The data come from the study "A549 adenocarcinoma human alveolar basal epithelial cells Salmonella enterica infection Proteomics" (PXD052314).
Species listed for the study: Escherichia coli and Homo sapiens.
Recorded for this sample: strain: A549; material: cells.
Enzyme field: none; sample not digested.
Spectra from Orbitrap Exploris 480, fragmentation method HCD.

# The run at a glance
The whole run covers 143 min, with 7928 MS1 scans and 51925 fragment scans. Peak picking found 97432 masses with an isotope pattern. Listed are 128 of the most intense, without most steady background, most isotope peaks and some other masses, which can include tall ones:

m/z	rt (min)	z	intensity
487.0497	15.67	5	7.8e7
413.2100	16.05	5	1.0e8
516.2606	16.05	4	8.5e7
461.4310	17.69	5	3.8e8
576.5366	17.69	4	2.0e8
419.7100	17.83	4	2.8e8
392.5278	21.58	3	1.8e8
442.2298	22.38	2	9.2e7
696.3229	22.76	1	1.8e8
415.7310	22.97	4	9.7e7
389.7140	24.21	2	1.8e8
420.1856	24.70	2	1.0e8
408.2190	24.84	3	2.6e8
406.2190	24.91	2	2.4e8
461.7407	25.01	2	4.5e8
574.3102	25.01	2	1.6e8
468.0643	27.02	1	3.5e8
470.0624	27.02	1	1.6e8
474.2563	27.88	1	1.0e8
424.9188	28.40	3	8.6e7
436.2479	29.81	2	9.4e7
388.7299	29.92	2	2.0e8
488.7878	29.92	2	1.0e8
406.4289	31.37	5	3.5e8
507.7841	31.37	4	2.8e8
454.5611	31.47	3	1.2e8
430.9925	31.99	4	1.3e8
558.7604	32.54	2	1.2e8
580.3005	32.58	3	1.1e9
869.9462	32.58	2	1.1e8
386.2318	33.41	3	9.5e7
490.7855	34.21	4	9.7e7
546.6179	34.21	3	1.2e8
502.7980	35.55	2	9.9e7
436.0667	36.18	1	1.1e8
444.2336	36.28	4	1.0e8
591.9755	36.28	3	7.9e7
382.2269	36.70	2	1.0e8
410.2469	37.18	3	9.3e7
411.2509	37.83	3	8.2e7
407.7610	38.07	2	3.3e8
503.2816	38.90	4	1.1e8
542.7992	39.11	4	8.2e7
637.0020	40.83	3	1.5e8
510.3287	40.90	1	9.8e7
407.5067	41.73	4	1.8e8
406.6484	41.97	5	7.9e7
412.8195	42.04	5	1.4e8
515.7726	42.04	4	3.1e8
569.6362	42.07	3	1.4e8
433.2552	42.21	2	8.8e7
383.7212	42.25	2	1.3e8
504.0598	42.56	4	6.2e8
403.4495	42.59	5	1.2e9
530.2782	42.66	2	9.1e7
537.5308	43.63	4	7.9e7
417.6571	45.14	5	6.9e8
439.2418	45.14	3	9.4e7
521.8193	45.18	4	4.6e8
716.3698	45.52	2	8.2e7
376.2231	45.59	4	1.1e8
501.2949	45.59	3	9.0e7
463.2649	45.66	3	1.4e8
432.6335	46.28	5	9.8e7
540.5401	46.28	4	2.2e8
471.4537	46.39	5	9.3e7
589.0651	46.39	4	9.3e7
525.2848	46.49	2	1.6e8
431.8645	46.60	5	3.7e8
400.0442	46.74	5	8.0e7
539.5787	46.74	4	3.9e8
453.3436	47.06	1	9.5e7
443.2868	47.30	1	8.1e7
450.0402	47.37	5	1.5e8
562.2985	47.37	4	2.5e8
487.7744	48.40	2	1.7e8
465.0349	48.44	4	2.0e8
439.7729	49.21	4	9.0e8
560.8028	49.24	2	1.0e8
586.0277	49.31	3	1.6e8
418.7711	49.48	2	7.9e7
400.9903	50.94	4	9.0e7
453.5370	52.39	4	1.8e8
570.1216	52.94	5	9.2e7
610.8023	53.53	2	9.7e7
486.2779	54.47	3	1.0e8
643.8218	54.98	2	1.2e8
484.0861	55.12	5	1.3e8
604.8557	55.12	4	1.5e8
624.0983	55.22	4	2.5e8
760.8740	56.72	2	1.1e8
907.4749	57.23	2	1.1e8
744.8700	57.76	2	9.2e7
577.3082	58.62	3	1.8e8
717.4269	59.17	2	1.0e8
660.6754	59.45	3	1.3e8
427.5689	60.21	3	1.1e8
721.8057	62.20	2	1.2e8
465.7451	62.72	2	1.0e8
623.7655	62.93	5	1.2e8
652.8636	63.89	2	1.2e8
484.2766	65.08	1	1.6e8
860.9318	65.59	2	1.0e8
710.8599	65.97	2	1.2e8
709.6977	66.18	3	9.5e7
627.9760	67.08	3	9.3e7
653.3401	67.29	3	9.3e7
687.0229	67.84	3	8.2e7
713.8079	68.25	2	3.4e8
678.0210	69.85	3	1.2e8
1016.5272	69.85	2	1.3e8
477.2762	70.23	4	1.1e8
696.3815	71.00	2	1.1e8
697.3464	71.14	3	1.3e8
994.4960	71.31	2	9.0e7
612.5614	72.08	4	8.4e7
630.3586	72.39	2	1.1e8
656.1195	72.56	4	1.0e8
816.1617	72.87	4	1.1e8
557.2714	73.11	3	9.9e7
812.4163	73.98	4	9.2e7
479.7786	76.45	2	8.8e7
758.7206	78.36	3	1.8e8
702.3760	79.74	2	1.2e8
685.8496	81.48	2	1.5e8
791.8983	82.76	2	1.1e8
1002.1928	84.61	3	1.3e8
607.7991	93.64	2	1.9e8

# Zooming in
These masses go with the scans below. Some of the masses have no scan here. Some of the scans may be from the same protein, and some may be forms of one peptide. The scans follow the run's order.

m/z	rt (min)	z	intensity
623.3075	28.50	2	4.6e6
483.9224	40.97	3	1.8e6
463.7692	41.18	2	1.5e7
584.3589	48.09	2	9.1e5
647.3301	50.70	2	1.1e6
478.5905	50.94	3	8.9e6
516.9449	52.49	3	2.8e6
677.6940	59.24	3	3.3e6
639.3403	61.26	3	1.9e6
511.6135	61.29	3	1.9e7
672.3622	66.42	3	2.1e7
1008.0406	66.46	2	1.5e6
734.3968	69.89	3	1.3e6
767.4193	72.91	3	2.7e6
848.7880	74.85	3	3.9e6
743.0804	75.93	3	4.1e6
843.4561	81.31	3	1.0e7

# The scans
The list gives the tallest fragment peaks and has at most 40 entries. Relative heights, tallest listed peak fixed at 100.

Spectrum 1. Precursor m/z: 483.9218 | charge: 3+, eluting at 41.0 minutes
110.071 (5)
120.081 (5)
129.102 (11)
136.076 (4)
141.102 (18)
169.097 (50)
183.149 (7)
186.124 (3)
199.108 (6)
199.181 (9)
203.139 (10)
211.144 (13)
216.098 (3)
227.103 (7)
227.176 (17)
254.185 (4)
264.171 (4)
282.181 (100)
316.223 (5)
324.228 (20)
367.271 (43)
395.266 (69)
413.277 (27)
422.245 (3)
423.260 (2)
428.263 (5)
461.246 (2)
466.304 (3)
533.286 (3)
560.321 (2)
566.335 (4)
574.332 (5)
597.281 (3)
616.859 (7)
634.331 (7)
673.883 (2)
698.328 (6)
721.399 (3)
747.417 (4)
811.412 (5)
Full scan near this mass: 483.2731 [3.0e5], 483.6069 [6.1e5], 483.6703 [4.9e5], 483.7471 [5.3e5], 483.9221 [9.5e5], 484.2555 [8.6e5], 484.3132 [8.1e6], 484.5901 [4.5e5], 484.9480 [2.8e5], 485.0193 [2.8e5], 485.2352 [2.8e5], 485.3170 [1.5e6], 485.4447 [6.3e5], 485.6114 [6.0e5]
Match: PELNGKLTGM(+15.99)AFR - fairly high, 90%
Protein: Glyceraldehyde-3-phosphate dehydrogenase (GAPDH, P04406) (or a close relative)
Fragment annotation: F immonium = 120.08, a2+ = 199.11, b2+ = 227.10, y8-H2O++ = 461.25, y5-CH4SO+ = 533.29, y5+ = 597.28, y6-CH4SO+ = 634.33, y6+ = 698.33, y7-CH4SO+ = 747.42, y7+ = 811.41

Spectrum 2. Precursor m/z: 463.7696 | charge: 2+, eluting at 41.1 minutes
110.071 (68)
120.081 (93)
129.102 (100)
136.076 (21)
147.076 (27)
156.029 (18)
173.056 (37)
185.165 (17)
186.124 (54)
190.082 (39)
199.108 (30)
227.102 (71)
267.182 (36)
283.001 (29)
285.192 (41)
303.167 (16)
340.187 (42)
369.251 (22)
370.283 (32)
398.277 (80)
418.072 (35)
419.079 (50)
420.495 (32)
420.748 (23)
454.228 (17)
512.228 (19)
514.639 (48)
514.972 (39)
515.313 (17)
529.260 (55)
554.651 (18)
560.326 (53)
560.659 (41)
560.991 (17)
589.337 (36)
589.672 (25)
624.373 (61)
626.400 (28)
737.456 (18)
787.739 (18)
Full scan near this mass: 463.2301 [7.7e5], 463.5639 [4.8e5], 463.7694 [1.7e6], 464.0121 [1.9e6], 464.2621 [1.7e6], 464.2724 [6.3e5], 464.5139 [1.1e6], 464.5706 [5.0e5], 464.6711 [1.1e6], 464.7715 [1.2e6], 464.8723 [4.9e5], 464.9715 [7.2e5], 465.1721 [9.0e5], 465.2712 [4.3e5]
Match: GKVIPELNG - low, 50%; GKVLPELNG - low, 50%
I/L variants: identical fragment masses.
Protein: Glyceraldehyde-3-phosphate dehydrogenase (GAPDH, P04406) (or a close relative)
Fragment annotation, taking the likeliest candidate: y2-NH3+ = 173.06, b2+ = 186.12, y2+ = 190.08, b3-H2O+ = 267.18, b3+ = 285.19, y3+ = 303.17, IPE internal = 340.19, a4+ = 370.28, b4+ = 398.28, PELN internal = 454.23, y5+ = 529.26, b6+ = 624.37, b7+ = 737.46

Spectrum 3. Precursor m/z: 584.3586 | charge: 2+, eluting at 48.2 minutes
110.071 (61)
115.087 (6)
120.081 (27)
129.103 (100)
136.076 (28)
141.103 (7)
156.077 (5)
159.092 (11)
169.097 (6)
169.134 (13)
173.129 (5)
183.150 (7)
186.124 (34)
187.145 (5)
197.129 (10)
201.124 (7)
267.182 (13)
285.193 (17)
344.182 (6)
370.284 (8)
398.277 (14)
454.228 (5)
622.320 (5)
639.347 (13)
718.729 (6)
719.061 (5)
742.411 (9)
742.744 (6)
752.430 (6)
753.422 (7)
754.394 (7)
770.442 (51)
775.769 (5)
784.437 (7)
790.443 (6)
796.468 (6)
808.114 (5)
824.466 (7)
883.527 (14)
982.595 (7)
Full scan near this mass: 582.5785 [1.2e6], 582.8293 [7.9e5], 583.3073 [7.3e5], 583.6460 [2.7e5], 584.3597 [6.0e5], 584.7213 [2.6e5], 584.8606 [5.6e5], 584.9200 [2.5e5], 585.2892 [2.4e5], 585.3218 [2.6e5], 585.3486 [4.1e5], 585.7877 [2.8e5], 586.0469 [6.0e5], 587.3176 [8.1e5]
Match: GKVIPELNGKL - low, 45%; GKVLPELNGKL - low, 45%
I/L variants: identical fragment masses.
Protein: Glyceraldehyde-3-phosphate dehydrogenase (GAPDH, P04406) (or a close relative)
Fragment annotation, taking the likeliest candidate: b2-NH3+ = 169.10, b2+ = 186.12, b3-H2O+ = 267.18, b3+ = 285.19, a4+ = 370.28, b4+ = 398.28, PELN internal = 454.23, PELNGK internal = 639.35, y7-H2O+ = 752.43, y7-NH3+ = 753.42, y7+ = 770.44, y8+ = 883.53, y9+ = 982.60

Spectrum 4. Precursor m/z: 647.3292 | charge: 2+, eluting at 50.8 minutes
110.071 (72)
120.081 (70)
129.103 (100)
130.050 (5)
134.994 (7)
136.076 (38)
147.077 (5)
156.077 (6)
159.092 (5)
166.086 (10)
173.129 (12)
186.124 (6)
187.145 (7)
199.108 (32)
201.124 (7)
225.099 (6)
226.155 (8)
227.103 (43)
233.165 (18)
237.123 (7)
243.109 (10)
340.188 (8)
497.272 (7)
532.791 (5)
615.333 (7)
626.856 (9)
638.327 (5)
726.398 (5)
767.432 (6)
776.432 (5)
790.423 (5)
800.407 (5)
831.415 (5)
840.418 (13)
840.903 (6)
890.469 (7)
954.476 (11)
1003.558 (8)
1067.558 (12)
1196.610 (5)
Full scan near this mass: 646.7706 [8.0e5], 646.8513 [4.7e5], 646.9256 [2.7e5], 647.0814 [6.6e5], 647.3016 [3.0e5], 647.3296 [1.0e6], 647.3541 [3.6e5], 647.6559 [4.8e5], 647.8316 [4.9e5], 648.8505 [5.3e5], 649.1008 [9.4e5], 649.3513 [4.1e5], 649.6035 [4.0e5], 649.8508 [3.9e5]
Match: PELNGKLTGM(+15.99)AF - high, 99%
Protein: Glyceraldehyde-3-phosphate dehydrogenase (GAPDH, P04406) (or a close relative)
Fragment annotation: F immonium = 120.08, y1+ = 166.09, a2+ = 199.11, b2+ = 227.10, y2+ = 237.12, b3+ = 340.19, prec-CH4SO++ = 615.33, prec-H2O++ = 638.33, y8-CH4SO+ = 776.43, y8+ = 840.42, y9-CH4SO+ = 890.47, y9+ = 954.48, y10-CH4SO+ = 1003.56, y10+ = 1067.56, y11+ = 1196.61

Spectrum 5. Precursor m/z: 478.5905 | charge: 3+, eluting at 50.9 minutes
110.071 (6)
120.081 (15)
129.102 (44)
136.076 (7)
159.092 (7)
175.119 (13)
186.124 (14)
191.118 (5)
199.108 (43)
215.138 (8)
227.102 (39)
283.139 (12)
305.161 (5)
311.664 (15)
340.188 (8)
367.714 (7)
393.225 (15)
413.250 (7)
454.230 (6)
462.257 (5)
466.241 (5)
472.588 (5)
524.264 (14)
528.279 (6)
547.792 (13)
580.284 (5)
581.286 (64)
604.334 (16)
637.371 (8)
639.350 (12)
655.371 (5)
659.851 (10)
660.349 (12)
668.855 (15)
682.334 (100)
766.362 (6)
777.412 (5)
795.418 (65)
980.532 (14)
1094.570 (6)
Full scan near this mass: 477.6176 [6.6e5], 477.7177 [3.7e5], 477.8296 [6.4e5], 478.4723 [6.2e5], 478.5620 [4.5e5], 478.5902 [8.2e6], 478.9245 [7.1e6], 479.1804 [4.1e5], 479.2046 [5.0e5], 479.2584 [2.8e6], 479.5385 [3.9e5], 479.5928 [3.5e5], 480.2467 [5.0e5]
Against scan 1, this peptide measures about 15.99 Da lighter. Shared peaks include scan 1's b2+. Moved by the same mass: scan 1's y5+ to 581.29, y6+ to 682.33, y7+ to 795.42.
Match: PELNGKLTGMAFR - high, 99%
Protein: Glyceraldehyde-3-phosphate dehydrogenase (GAPDH, P04406) (or a close relative)
Fragment annotation: F immonium = 120.08, y1+ = 175.12, GK internal = 186.12, a2+ = 199.11, LT internal = 215.14, b2+ = 227.10, y2-NH3+ = 305.16, b6-NH3++ = 311.66, b3+ = 340.19, b7-H2O++ = 367.71, y3+ = 393.23, LNGK internal = 413.25, b4+ = 454.23, y8++ = 462.26, prec-H2O+++ = 472.59, y4+ = 524.26, y10++ = 547.79, y5+ = 581.29, y11++ = 604.33, b6+ = 639.35, y12-H2O++ = 659.85, y12-H2O++ M+1 = 660.35, y12++ = 668.86, y6+ = 682.33, y7-H2O+ = 777.41, y7+ = 795.42, y9+ = 980.53, y10+ = 1094.57

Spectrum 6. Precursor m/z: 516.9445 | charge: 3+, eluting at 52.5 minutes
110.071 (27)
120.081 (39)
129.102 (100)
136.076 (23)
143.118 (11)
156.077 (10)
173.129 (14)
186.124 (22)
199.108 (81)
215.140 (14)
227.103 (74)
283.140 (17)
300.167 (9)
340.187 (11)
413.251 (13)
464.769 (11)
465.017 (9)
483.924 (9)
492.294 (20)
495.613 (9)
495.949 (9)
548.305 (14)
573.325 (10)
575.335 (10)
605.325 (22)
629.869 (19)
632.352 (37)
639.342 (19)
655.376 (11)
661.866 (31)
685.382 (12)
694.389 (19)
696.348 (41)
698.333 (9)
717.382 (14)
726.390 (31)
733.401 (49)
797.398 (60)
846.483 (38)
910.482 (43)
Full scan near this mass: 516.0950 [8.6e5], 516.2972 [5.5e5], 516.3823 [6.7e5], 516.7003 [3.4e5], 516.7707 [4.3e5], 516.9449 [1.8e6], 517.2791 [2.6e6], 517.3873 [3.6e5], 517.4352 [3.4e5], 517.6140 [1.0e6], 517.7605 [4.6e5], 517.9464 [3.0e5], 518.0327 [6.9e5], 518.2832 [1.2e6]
Relative to scan 1, this peptide measures about 99.07 Da heavier. Recurring here: scan 1's b2+. Moved by the same mass: that scan's y5+ to 696.35 (y6+ here), y6+ to 797.40 (y7+ here).
Match: PELNGKLTGM(+15.99)AFRV - high, 99%
Protein: Glyceraldehyde-3-phosphate dehydrogenase (GAPDH, P04406) (or a close relative)
Fragment annotation: F immonium = 120.08, GK internal = 186.12, a2+ = 199.11, LT internal = 215.14, b2+ = 227.10, NGK internal = 300.17, b3+ = 340.19, LNGK internal = 413.25, y4+ = 492.29, prec-CH4SO+++ = 495.61, prec-CH4SO+++ M+1 = 495.95, y10++ = 548.31, y11-CH4SO++ = 573.33, y5-CH4SO+ = 575.34, y11++ = 605.33, y12-CH4SO++ = 629.87, y6-CH4SO+ = 632.35, b6+ = 639.34, y12++ = 661.87, y13-CH4SO++ = 694.39, y6+ = 696.35, y13-H2O++ = 717.38, y13++ = 726.39, y7-CH4SO+ = 733.40, y7+ = 797.40, y8-CH4SO+ = 846.48

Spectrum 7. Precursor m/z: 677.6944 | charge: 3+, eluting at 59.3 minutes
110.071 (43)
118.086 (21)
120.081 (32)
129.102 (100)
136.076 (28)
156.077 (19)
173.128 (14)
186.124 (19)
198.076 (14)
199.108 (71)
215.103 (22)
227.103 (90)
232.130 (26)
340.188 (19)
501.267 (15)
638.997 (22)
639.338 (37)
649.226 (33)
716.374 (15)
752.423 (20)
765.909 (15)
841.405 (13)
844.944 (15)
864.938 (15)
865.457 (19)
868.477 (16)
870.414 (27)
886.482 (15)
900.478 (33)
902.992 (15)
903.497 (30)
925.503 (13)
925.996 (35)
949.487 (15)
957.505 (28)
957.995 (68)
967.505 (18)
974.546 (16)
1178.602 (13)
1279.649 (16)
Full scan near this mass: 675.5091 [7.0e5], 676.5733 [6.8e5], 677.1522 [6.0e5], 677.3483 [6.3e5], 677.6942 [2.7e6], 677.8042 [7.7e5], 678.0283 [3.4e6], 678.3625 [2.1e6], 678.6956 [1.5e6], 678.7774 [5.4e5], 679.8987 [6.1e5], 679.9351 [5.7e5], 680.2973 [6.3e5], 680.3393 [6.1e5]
Compared with scan 6, the neutral mass is about 482.25 Da heavier. The peaks in common include that scan's b2+ and b3+. Moved by the same mass, divided by the ion's charge: scan 6's y4+ to 974.55 (y9+ here), y6+ to 1178.60 (y11+ here), y7+ to 1279.65 (y12+ here), y12++ to 902.99 (y17++ here), y13++ to 967.51 (y18++ here).
Match: PELNGKLTGM(+15.99)AFRVPTANV - high, 99%
Protein: Glyceraldehyde-3-phosphate dehydrogenase (GAPDH, P04406)
Fragment annotation: y1+ = 118.09, F immonium = 120.08, GK internal = 186.12, a2+ = 199.11, y2-NH3+ = 215.10, b2+ = 227.10, y2+ = 232.13, b3+ = 340.19, y5+ = 501.27, b13++ = 716.37, b14++ = 765.91, y8-NH3+ = 886.48, b17++ = 900.48, y17++ = 902.99, y17++ M+1 = 903.50, b18++ = 957.51, y18++ = 967.51, y9+ = 974.55, y11+ = 1178.60, y12+ = 1279.65

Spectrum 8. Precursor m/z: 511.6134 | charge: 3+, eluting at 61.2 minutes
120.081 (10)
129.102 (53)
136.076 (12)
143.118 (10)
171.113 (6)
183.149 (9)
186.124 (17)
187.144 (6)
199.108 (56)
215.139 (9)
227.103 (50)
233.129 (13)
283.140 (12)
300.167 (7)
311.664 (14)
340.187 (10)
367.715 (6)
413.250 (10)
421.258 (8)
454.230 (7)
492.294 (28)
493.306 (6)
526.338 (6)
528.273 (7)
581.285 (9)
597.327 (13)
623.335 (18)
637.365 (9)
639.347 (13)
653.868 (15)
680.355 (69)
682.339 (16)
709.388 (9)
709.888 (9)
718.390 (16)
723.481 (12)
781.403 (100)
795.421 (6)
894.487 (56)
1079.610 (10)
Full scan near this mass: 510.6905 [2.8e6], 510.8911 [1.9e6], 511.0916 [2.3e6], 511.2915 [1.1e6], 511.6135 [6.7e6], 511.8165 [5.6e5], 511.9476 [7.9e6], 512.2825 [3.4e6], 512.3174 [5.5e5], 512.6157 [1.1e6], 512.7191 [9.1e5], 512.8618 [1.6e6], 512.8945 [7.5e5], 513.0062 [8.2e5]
Compared with scan 6, this peptide measures about 15.99 Da lighter. The peaks in common include that scan's b2+, b3+, b6+ and y4+. Moved by the same mass, divided by the ion's charge: that scan's y6+ to 680.36, y7+ to 781.40, y11++ to 597.33, y12++ to 653.87, y13++ to 718.39.
Match: PELNGKLTGMAFRV - high, 99%
Protein: Glyceraldehyde-3-phosphate dehydrogenase (GAPDH, P04406) (or a close relative)
Fragment annotation: F immonium = 120.08, GK internal = 186.12, LT-CO internal = 187.14, a2+ = 199.11, LT internal = 215.14, b2+ = 227.10, NGK internal = 300.17, b6-NH3++ = 311.66, b3+ = 340.19, b7-H2O++ = 367.72, LNGK internal = 413.25, y3+ = 421.26, b4+ = 454.23, y4+ = 492.29, y11++ = 597.33, y5+ = 623.34, b6+ = 639.35, y12++ = 653.87, y6+ = 680.36, y13-H2O++ = 709.39, y13-H2O++ M+1 = 709.89, y13++ = 718.39, y7+ = 781.40, y8+ = 894.49, y10+ = 1079.61

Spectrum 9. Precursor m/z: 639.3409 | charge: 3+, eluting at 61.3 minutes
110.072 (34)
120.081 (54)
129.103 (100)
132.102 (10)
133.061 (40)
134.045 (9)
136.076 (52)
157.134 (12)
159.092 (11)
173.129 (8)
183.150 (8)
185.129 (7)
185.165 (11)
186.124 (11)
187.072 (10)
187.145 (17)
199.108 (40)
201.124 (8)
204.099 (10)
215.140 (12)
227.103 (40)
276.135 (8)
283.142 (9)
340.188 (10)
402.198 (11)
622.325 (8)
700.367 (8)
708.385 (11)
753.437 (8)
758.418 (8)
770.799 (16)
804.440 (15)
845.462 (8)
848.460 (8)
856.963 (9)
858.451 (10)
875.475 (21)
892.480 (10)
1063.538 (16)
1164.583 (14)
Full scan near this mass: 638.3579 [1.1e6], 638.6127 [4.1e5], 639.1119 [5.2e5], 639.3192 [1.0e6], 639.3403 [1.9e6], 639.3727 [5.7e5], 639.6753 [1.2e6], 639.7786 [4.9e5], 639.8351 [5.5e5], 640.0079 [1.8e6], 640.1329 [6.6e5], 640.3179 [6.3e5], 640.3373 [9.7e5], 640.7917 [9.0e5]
Against scan 8, the neutral mass is about 383.18 Da heavier. The peaks in common include that scan's b2+ and b3+. Shifted by that mass, divided by the ion's charge: scan 8's y3+ to 804.44 (y7+ here), y4+ to 875.48 (y8+ here), y6+ to 1063.54 (y10+ here), y7+ to 1164.58 (y11+ here), y12++ to 845.46 (y16++ here).
Match: PELNGKLTGMAFRVPTAN - high, 99%
Protein: Glyceraldehyde-3-phosphate dehydrogenase (GAPDH, P04406)
Fragment annotation: F immonium = 120.08, y1+ = 133.06, GK internal = 186.12, y2-NH3+ = 187.07, LT-CO internal = 187.15, a2+ = 199.11, y2+ = 204.10, LT internal = 215.14, b2+ = 227.10, b3+ = 340.19, y4+ = 402.20, b6-NH3+ = 622.33, b13++ = 708.39, y7+ = 804.44, y16++ = 845.46, b16++ = 856.96, y8-NH3+ = 858.45, y8+ = 875.48, b17++ = 892.48, y10+ = 1063.54, y11+ = 1164.58

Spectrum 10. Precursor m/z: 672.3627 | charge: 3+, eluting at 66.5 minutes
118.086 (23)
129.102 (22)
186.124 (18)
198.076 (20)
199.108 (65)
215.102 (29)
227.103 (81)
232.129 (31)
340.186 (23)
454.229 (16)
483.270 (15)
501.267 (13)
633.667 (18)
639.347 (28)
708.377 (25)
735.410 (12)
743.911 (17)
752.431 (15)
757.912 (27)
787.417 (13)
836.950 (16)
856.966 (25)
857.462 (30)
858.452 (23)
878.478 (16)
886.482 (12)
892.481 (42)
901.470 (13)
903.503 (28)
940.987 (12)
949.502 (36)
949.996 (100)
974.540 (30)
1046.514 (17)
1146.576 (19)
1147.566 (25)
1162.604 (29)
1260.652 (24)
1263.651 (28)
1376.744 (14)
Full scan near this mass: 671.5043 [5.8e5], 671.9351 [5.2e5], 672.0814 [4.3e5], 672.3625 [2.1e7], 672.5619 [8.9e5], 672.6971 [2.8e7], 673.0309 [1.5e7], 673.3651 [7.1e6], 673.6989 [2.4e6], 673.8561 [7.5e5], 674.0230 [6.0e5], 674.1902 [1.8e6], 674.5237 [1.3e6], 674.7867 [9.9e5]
Against scan 7, this peptide measures about 16.00 Da lighter. Shared peaks include that scan's b2+, b3+, y1+, y2+, y5+ and y9+. Moved by the same mass, divided by the ion's charge: that scan's b13++ to 708.38, b14++ to 757.91, b17++ to 892.48, b18++ to 949.50, y11+ to 1162.60.
Match: PELNGKLTGMAFRVPTANV - high, 99%
Protein: Glyceraldehyde-3-phosphate dehydrogenase (GAPDH, P04406)
Fragment annotation: y1+ = 118.09, GK internal = 186.12, a2+ = 199.11, y2-NH3+ = 215.10, b2+ = 227.10, y2+ = 232.13, b3+ = 340.19, b4+ = 454.23, y5+ = 501.27, b6+ = 639.35, b13++ = 708.38, b7-NH3+ = 735.41, y14-H2O++ = 743.91, b7+ = 752.43, b14++ = 757.91, b16++ = 856.97, b16++ M+1 = 857.46, y8-NH3+ = 886.48, b17++ = 892.48, y8+ = 903.50, b18-NH3++ = 940.99, b18++ = 949.50, y9+ = 974.54, y11+ = 1162.60, y12+ = 1263.65, y13+ = 1376.74

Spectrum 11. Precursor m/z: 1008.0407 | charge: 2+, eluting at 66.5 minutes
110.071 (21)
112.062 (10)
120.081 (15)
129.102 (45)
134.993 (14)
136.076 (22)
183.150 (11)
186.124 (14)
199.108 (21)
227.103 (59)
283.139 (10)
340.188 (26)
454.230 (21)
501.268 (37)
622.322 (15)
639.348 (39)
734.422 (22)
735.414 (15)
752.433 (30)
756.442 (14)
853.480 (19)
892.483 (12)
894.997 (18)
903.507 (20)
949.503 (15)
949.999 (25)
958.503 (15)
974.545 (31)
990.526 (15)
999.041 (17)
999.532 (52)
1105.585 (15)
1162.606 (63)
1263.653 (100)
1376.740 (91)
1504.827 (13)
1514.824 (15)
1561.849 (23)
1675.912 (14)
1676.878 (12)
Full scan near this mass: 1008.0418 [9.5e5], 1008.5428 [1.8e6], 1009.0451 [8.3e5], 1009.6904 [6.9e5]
The same neutral mass as scan 10, in a different charge state and at about the same time. Recurring here: that scan's b17++, b18++, y5+, y8+, y9+, y11+, y12+ and y13+.
Match: PELNGKLTGMAFRVPTANV - high, 99%
Protein: Glyceraldehyde-3-phosphate dehydrogenase (GAPDH, P04406)
Fragment annotation: F immonium = 120.08, GK internal = 186.12, a2+ = 199.11, b2+ = 227.10, b3+ = 340.19, b4+ = 454.23, y5+ = 501.27, b6-NH3+ = 622.32, b6+ = 639.35, b7-H2O+ = 734.42, b7+ = 752.43, y7+ = 756.44, b8+ = 853.48, b17++ = 892.48, y17++ = 895.00, y8+ = 903.51, b18++ = 949.50, b18++ M+1 = 950.00, y9+ = 974.55, prec-H2O++ = 999.04, prec-NH3++ = 999.53, y10+ = 1105.59, y11+ = 1162.61, y12+ = 1263.65, y13+ = 1376.74, y14+ = 1504.83, b14+ = 1514.82, y15+ = 1561.85, y16+ = 1675.91

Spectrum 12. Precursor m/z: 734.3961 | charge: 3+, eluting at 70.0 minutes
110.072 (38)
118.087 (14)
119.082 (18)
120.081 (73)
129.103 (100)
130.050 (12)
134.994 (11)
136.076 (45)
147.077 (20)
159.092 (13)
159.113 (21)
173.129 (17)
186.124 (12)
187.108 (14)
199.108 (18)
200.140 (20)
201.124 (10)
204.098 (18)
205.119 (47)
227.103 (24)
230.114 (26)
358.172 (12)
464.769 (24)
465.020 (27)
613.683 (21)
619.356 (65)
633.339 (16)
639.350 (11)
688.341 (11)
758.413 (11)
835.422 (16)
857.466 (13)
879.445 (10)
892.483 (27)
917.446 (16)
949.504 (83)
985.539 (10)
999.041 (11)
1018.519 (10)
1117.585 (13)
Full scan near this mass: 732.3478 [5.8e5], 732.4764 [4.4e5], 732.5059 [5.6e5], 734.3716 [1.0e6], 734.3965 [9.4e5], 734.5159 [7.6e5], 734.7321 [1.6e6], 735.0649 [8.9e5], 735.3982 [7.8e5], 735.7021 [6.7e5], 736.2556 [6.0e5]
Compared with scan 11, the neutral mass is about 186.10 Da heavier. Recurring here: that scan's b2+, b6+, b17++ and b18++.
Match: PELNGKLTGMAFRVPTANVSV - fairly high, 90%
Protein: Glyceraldehyde-3-phosphate dehydrogenase (GAPDH, P04406)
Fragment annotation: y1+ = 118.09, F immonium = 120.08, y2-H2O+ = 187.11, a2+ = 199.11, y2+ = 205.12, b2+ = 227.10, b6+ = 639.35, b17++ = 892.48, b18++ = 949.50, b19++ = 999.04

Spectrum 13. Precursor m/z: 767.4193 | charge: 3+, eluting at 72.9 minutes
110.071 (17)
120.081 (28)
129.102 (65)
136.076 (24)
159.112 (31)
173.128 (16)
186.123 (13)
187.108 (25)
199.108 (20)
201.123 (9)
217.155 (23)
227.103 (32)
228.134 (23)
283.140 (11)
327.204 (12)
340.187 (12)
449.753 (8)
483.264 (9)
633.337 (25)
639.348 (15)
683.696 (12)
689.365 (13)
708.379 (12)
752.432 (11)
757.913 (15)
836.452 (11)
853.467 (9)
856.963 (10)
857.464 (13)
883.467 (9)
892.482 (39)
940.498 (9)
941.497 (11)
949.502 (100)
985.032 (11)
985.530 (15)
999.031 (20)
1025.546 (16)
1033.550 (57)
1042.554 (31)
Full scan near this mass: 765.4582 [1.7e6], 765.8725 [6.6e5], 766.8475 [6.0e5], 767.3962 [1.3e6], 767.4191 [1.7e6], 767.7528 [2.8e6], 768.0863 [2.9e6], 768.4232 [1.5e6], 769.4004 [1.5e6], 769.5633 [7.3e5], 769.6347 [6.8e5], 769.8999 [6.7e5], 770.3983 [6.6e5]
Against scan 12, this peptide measures about 99.07 Da heavier. Recurring here: scan 12's b2+, b6+, b17++, b18++ and b19++. Moved by the same mass: that scan's y1+ to 217.16 (y2+ here).
Match: PELNGKLTGMAFRVPTANVSVV - high, 99%
Protein: Glyceraldehyde-3-phosphate dehydrogenase (GAPDH, P04406)
Fragment annotation: F immonium = 120.08, VS-CO internal = 159.11, GK internal = 186.12, VS internal = 187.11, a2+ = 199.11, y2+ = 217.16, b2+ = 227.10, LN internal = 228.13, b3+ = 340.19, b6+ = 639.35, b13++ = 708.38, b7+ = 752.43, b14++ = 757.91, b8-NH3+ = 836.45, b16++ = 856.96, b16++ M+1 = 857.46, b17++ = 892.48, b18-H2O++ = 940.50, b18++ = 949.50, b19++ = 999.03, b20-H2O++ = 1033.55, b20++ = 1042.55

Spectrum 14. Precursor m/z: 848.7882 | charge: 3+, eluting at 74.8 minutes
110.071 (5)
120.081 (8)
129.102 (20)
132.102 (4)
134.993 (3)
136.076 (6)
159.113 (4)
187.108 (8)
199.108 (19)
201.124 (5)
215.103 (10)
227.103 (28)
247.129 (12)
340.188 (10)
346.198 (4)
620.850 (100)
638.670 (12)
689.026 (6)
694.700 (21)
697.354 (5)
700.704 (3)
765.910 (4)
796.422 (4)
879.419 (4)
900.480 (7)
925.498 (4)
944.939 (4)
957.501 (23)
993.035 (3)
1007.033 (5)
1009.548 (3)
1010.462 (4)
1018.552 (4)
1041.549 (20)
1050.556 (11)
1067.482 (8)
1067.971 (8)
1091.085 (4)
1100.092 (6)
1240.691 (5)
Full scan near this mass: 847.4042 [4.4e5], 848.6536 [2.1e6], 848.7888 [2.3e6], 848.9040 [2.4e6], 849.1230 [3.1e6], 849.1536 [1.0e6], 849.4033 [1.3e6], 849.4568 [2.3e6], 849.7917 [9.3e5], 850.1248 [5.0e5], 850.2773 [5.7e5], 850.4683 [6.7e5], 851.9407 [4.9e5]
Compared with scan 7, this peptide measures about 513.28 Da heavier. Shared peaks include that scan's b2+, b3+, b14++, b17++ and b18++.
Match: PELNGKLTGM(+15.99)AFRVPTANVSVVDL - fairly high, 90%
Protein: Glyceraldehyde-3-phosphate dehydrogenase (GAPDH, P04406)
Fragment annotation: F immonium = 120.08, y1+ = 132.10, a2+ = 199.11, b2+ = 227.10, y2+ = 247.13, b3+ = 340.19, y3+ = 346.20, b14++ = 765.91, b17++ = 900.48, b18++ = 957.50, b19++ = 1007.03, b20-H2O++ = 1041.55, b20++ = 1050.56, b21-H2O++ = 1091.09, b21++ = 1100.09

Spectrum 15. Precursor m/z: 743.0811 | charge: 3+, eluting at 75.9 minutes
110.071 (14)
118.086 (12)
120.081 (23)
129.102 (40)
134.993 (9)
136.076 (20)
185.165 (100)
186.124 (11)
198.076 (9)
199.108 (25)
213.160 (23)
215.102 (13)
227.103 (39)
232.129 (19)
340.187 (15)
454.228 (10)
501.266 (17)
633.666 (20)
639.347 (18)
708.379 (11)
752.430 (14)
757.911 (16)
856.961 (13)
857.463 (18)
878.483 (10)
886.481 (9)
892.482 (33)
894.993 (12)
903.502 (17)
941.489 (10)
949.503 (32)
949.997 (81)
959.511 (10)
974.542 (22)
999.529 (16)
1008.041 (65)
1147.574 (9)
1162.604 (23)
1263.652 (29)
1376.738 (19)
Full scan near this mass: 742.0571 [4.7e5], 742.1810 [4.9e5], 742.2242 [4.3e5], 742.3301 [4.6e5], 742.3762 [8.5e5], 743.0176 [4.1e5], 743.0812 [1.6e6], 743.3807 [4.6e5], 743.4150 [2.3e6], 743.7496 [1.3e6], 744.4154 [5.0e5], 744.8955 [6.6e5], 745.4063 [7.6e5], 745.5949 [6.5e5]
Compared with scan 11, this peptide measures about 212.15 Da heavier. Recurring here: scan 11's y5+, y8+, y9+, y11+, y12+, y13+ and y17++.
Match: VIPELNGKLTGMAFRVPTANV - high, 99%
Protein: Glyceraldehyde-3-phosphate dehydrogenase (GAPDH, P04406)
Fragment annotation: y1+ = 118.09, F immonium = 120.08, a2+ = 185.17, GK internal = 186.12, PT internal = 199.11, b2+ = 213.16, y2-NH3+ = 215.10, PE internal = 227.10, y2+ = 232.13, IPE internal = 340.19, PELN internal = 454.23, y5+ = 501.27, PELNGK internal = 639.35, y8-NH3+ = 886.48, y17++ = 894.99, y8+ = 903.50, y18++ = 959.51, y9+ = 974.54, y19-NH3++ = 999.53, y19++ = 1008.04, y11+ = 1162.60, y12+ = 1263.65, y13+ = 1376.74

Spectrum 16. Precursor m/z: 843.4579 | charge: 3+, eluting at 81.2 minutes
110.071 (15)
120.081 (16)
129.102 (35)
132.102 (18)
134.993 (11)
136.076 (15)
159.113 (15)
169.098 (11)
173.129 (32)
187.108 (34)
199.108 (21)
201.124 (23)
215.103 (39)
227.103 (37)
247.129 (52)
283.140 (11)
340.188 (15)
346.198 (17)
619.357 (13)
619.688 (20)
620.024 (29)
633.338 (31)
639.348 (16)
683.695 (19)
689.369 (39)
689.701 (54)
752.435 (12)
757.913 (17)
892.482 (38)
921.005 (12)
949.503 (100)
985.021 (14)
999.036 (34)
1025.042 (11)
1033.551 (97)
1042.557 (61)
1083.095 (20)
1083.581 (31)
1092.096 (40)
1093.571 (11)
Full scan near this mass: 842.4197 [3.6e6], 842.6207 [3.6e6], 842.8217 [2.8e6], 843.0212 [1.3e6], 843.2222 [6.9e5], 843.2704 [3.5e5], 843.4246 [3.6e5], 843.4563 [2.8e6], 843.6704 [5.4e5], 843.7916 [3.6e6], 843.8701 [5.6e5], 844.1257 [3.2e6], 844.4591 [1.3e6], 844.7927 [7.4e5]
Compared with scan 14, this peptide measures about 15.99 Da lighter. Shared peaks include that scan's b2+, b3+, y1+, y2+ and y3+. Moved by the same mass, divided by the ion's charge: that scan's b14++ to 757.91, b17++ to 892.48, b18++ to 949.50, b19++ to 999.04, b20++ to 1042.56.
Match: PELNGKLTGMAFRVPTANVSVVDL - high, 99%
Protein: Glyceraldehyde-3-phosphate dehydrogenase (GAPDH, P04406)
Fragment annotation: F immonium = 120.08, y1+ = 132.10, VS-CO internal = 159.11, VS-H2O internal = 169.10, VS internal = 187.11, a2+ = 199.11, VD internal = 215.10, b2+ = 227.10, y2+ = 247.13, b3+ = 340.19, y3+ = 346.20, b6+ = 639.35, b7+ = 752.44, b14++ = 757.91, b17++ = 892.48, b18++ = 949.50, b19++ = 999.04, b20-H2O++ = 1033.55, b20++ = 1042.56, b21-H2O++ = 1083.10, b21-NH3++ = 1083.58, b21++ = 1092.10

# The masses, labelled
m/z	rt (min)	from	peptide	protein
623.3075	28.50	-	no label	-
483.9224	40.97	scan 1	PELNGKLTGM(+15.99)AFR	GAPDH (or a close relative)
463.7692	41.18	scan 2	GKVIPELNG (I or L uncertain)	GAPDH (or a close relative)
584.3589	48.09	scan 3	GKVIPELNGKL (I or L uncertain)	GAPDH (or a close relative)
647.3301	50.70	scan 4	PELNGKLTGM(+15.99)AF	GAPDH (or a close relative)
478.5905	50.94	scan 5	PELNGKLTGMAFR	GAPDH (or a close relative)
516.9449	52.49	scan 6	PELNGKLTGM(+15.99)AFRV	GAPDH (or a close relative)
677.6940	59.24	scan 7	PELNGKLTGM(+15.99)AFRVPTANV	GAPDH
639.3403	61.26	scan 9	PELNGKLTGMAFRVPTAN	GAPDH
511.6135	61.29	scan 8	PELNGKLTGMAFRV	GAPDH (or a close relative)
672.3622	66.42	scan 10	PELNGKLTGMAFRVPTANV	GAPDH
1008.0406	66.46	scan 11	PELNGKLTGMAFRVPTANV	GAPDH
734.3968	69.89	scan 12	PELNGKLTGMAFRVPTANVSV	GAPDH
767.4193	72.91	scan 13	PELNGKLTGMAFRVPTANVSVV	GAPDH
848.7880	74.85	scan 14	PELNGKLTGM(+15.99)AFRVPTANVSVVDL	GAPDH
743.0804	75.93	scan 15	VIPELNGKLTGMAFRVPTANV	GAPDH
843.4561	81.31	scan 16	PELNGKLTGMAFRVPTANVSVVDL	GAPDH

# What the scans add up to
- Scans 1, 2, 3, 4, 5, 6, 7, 8, 9, 10, 11, 12, 13, 14, 15 and 16: 11 peptides of Glyceraldehyde-3-phosphate dehydrogenase (GAPDH, P04406). These scans cover residues 218-245 of its 335 residues. 5 of the peptides could also come from a close relative.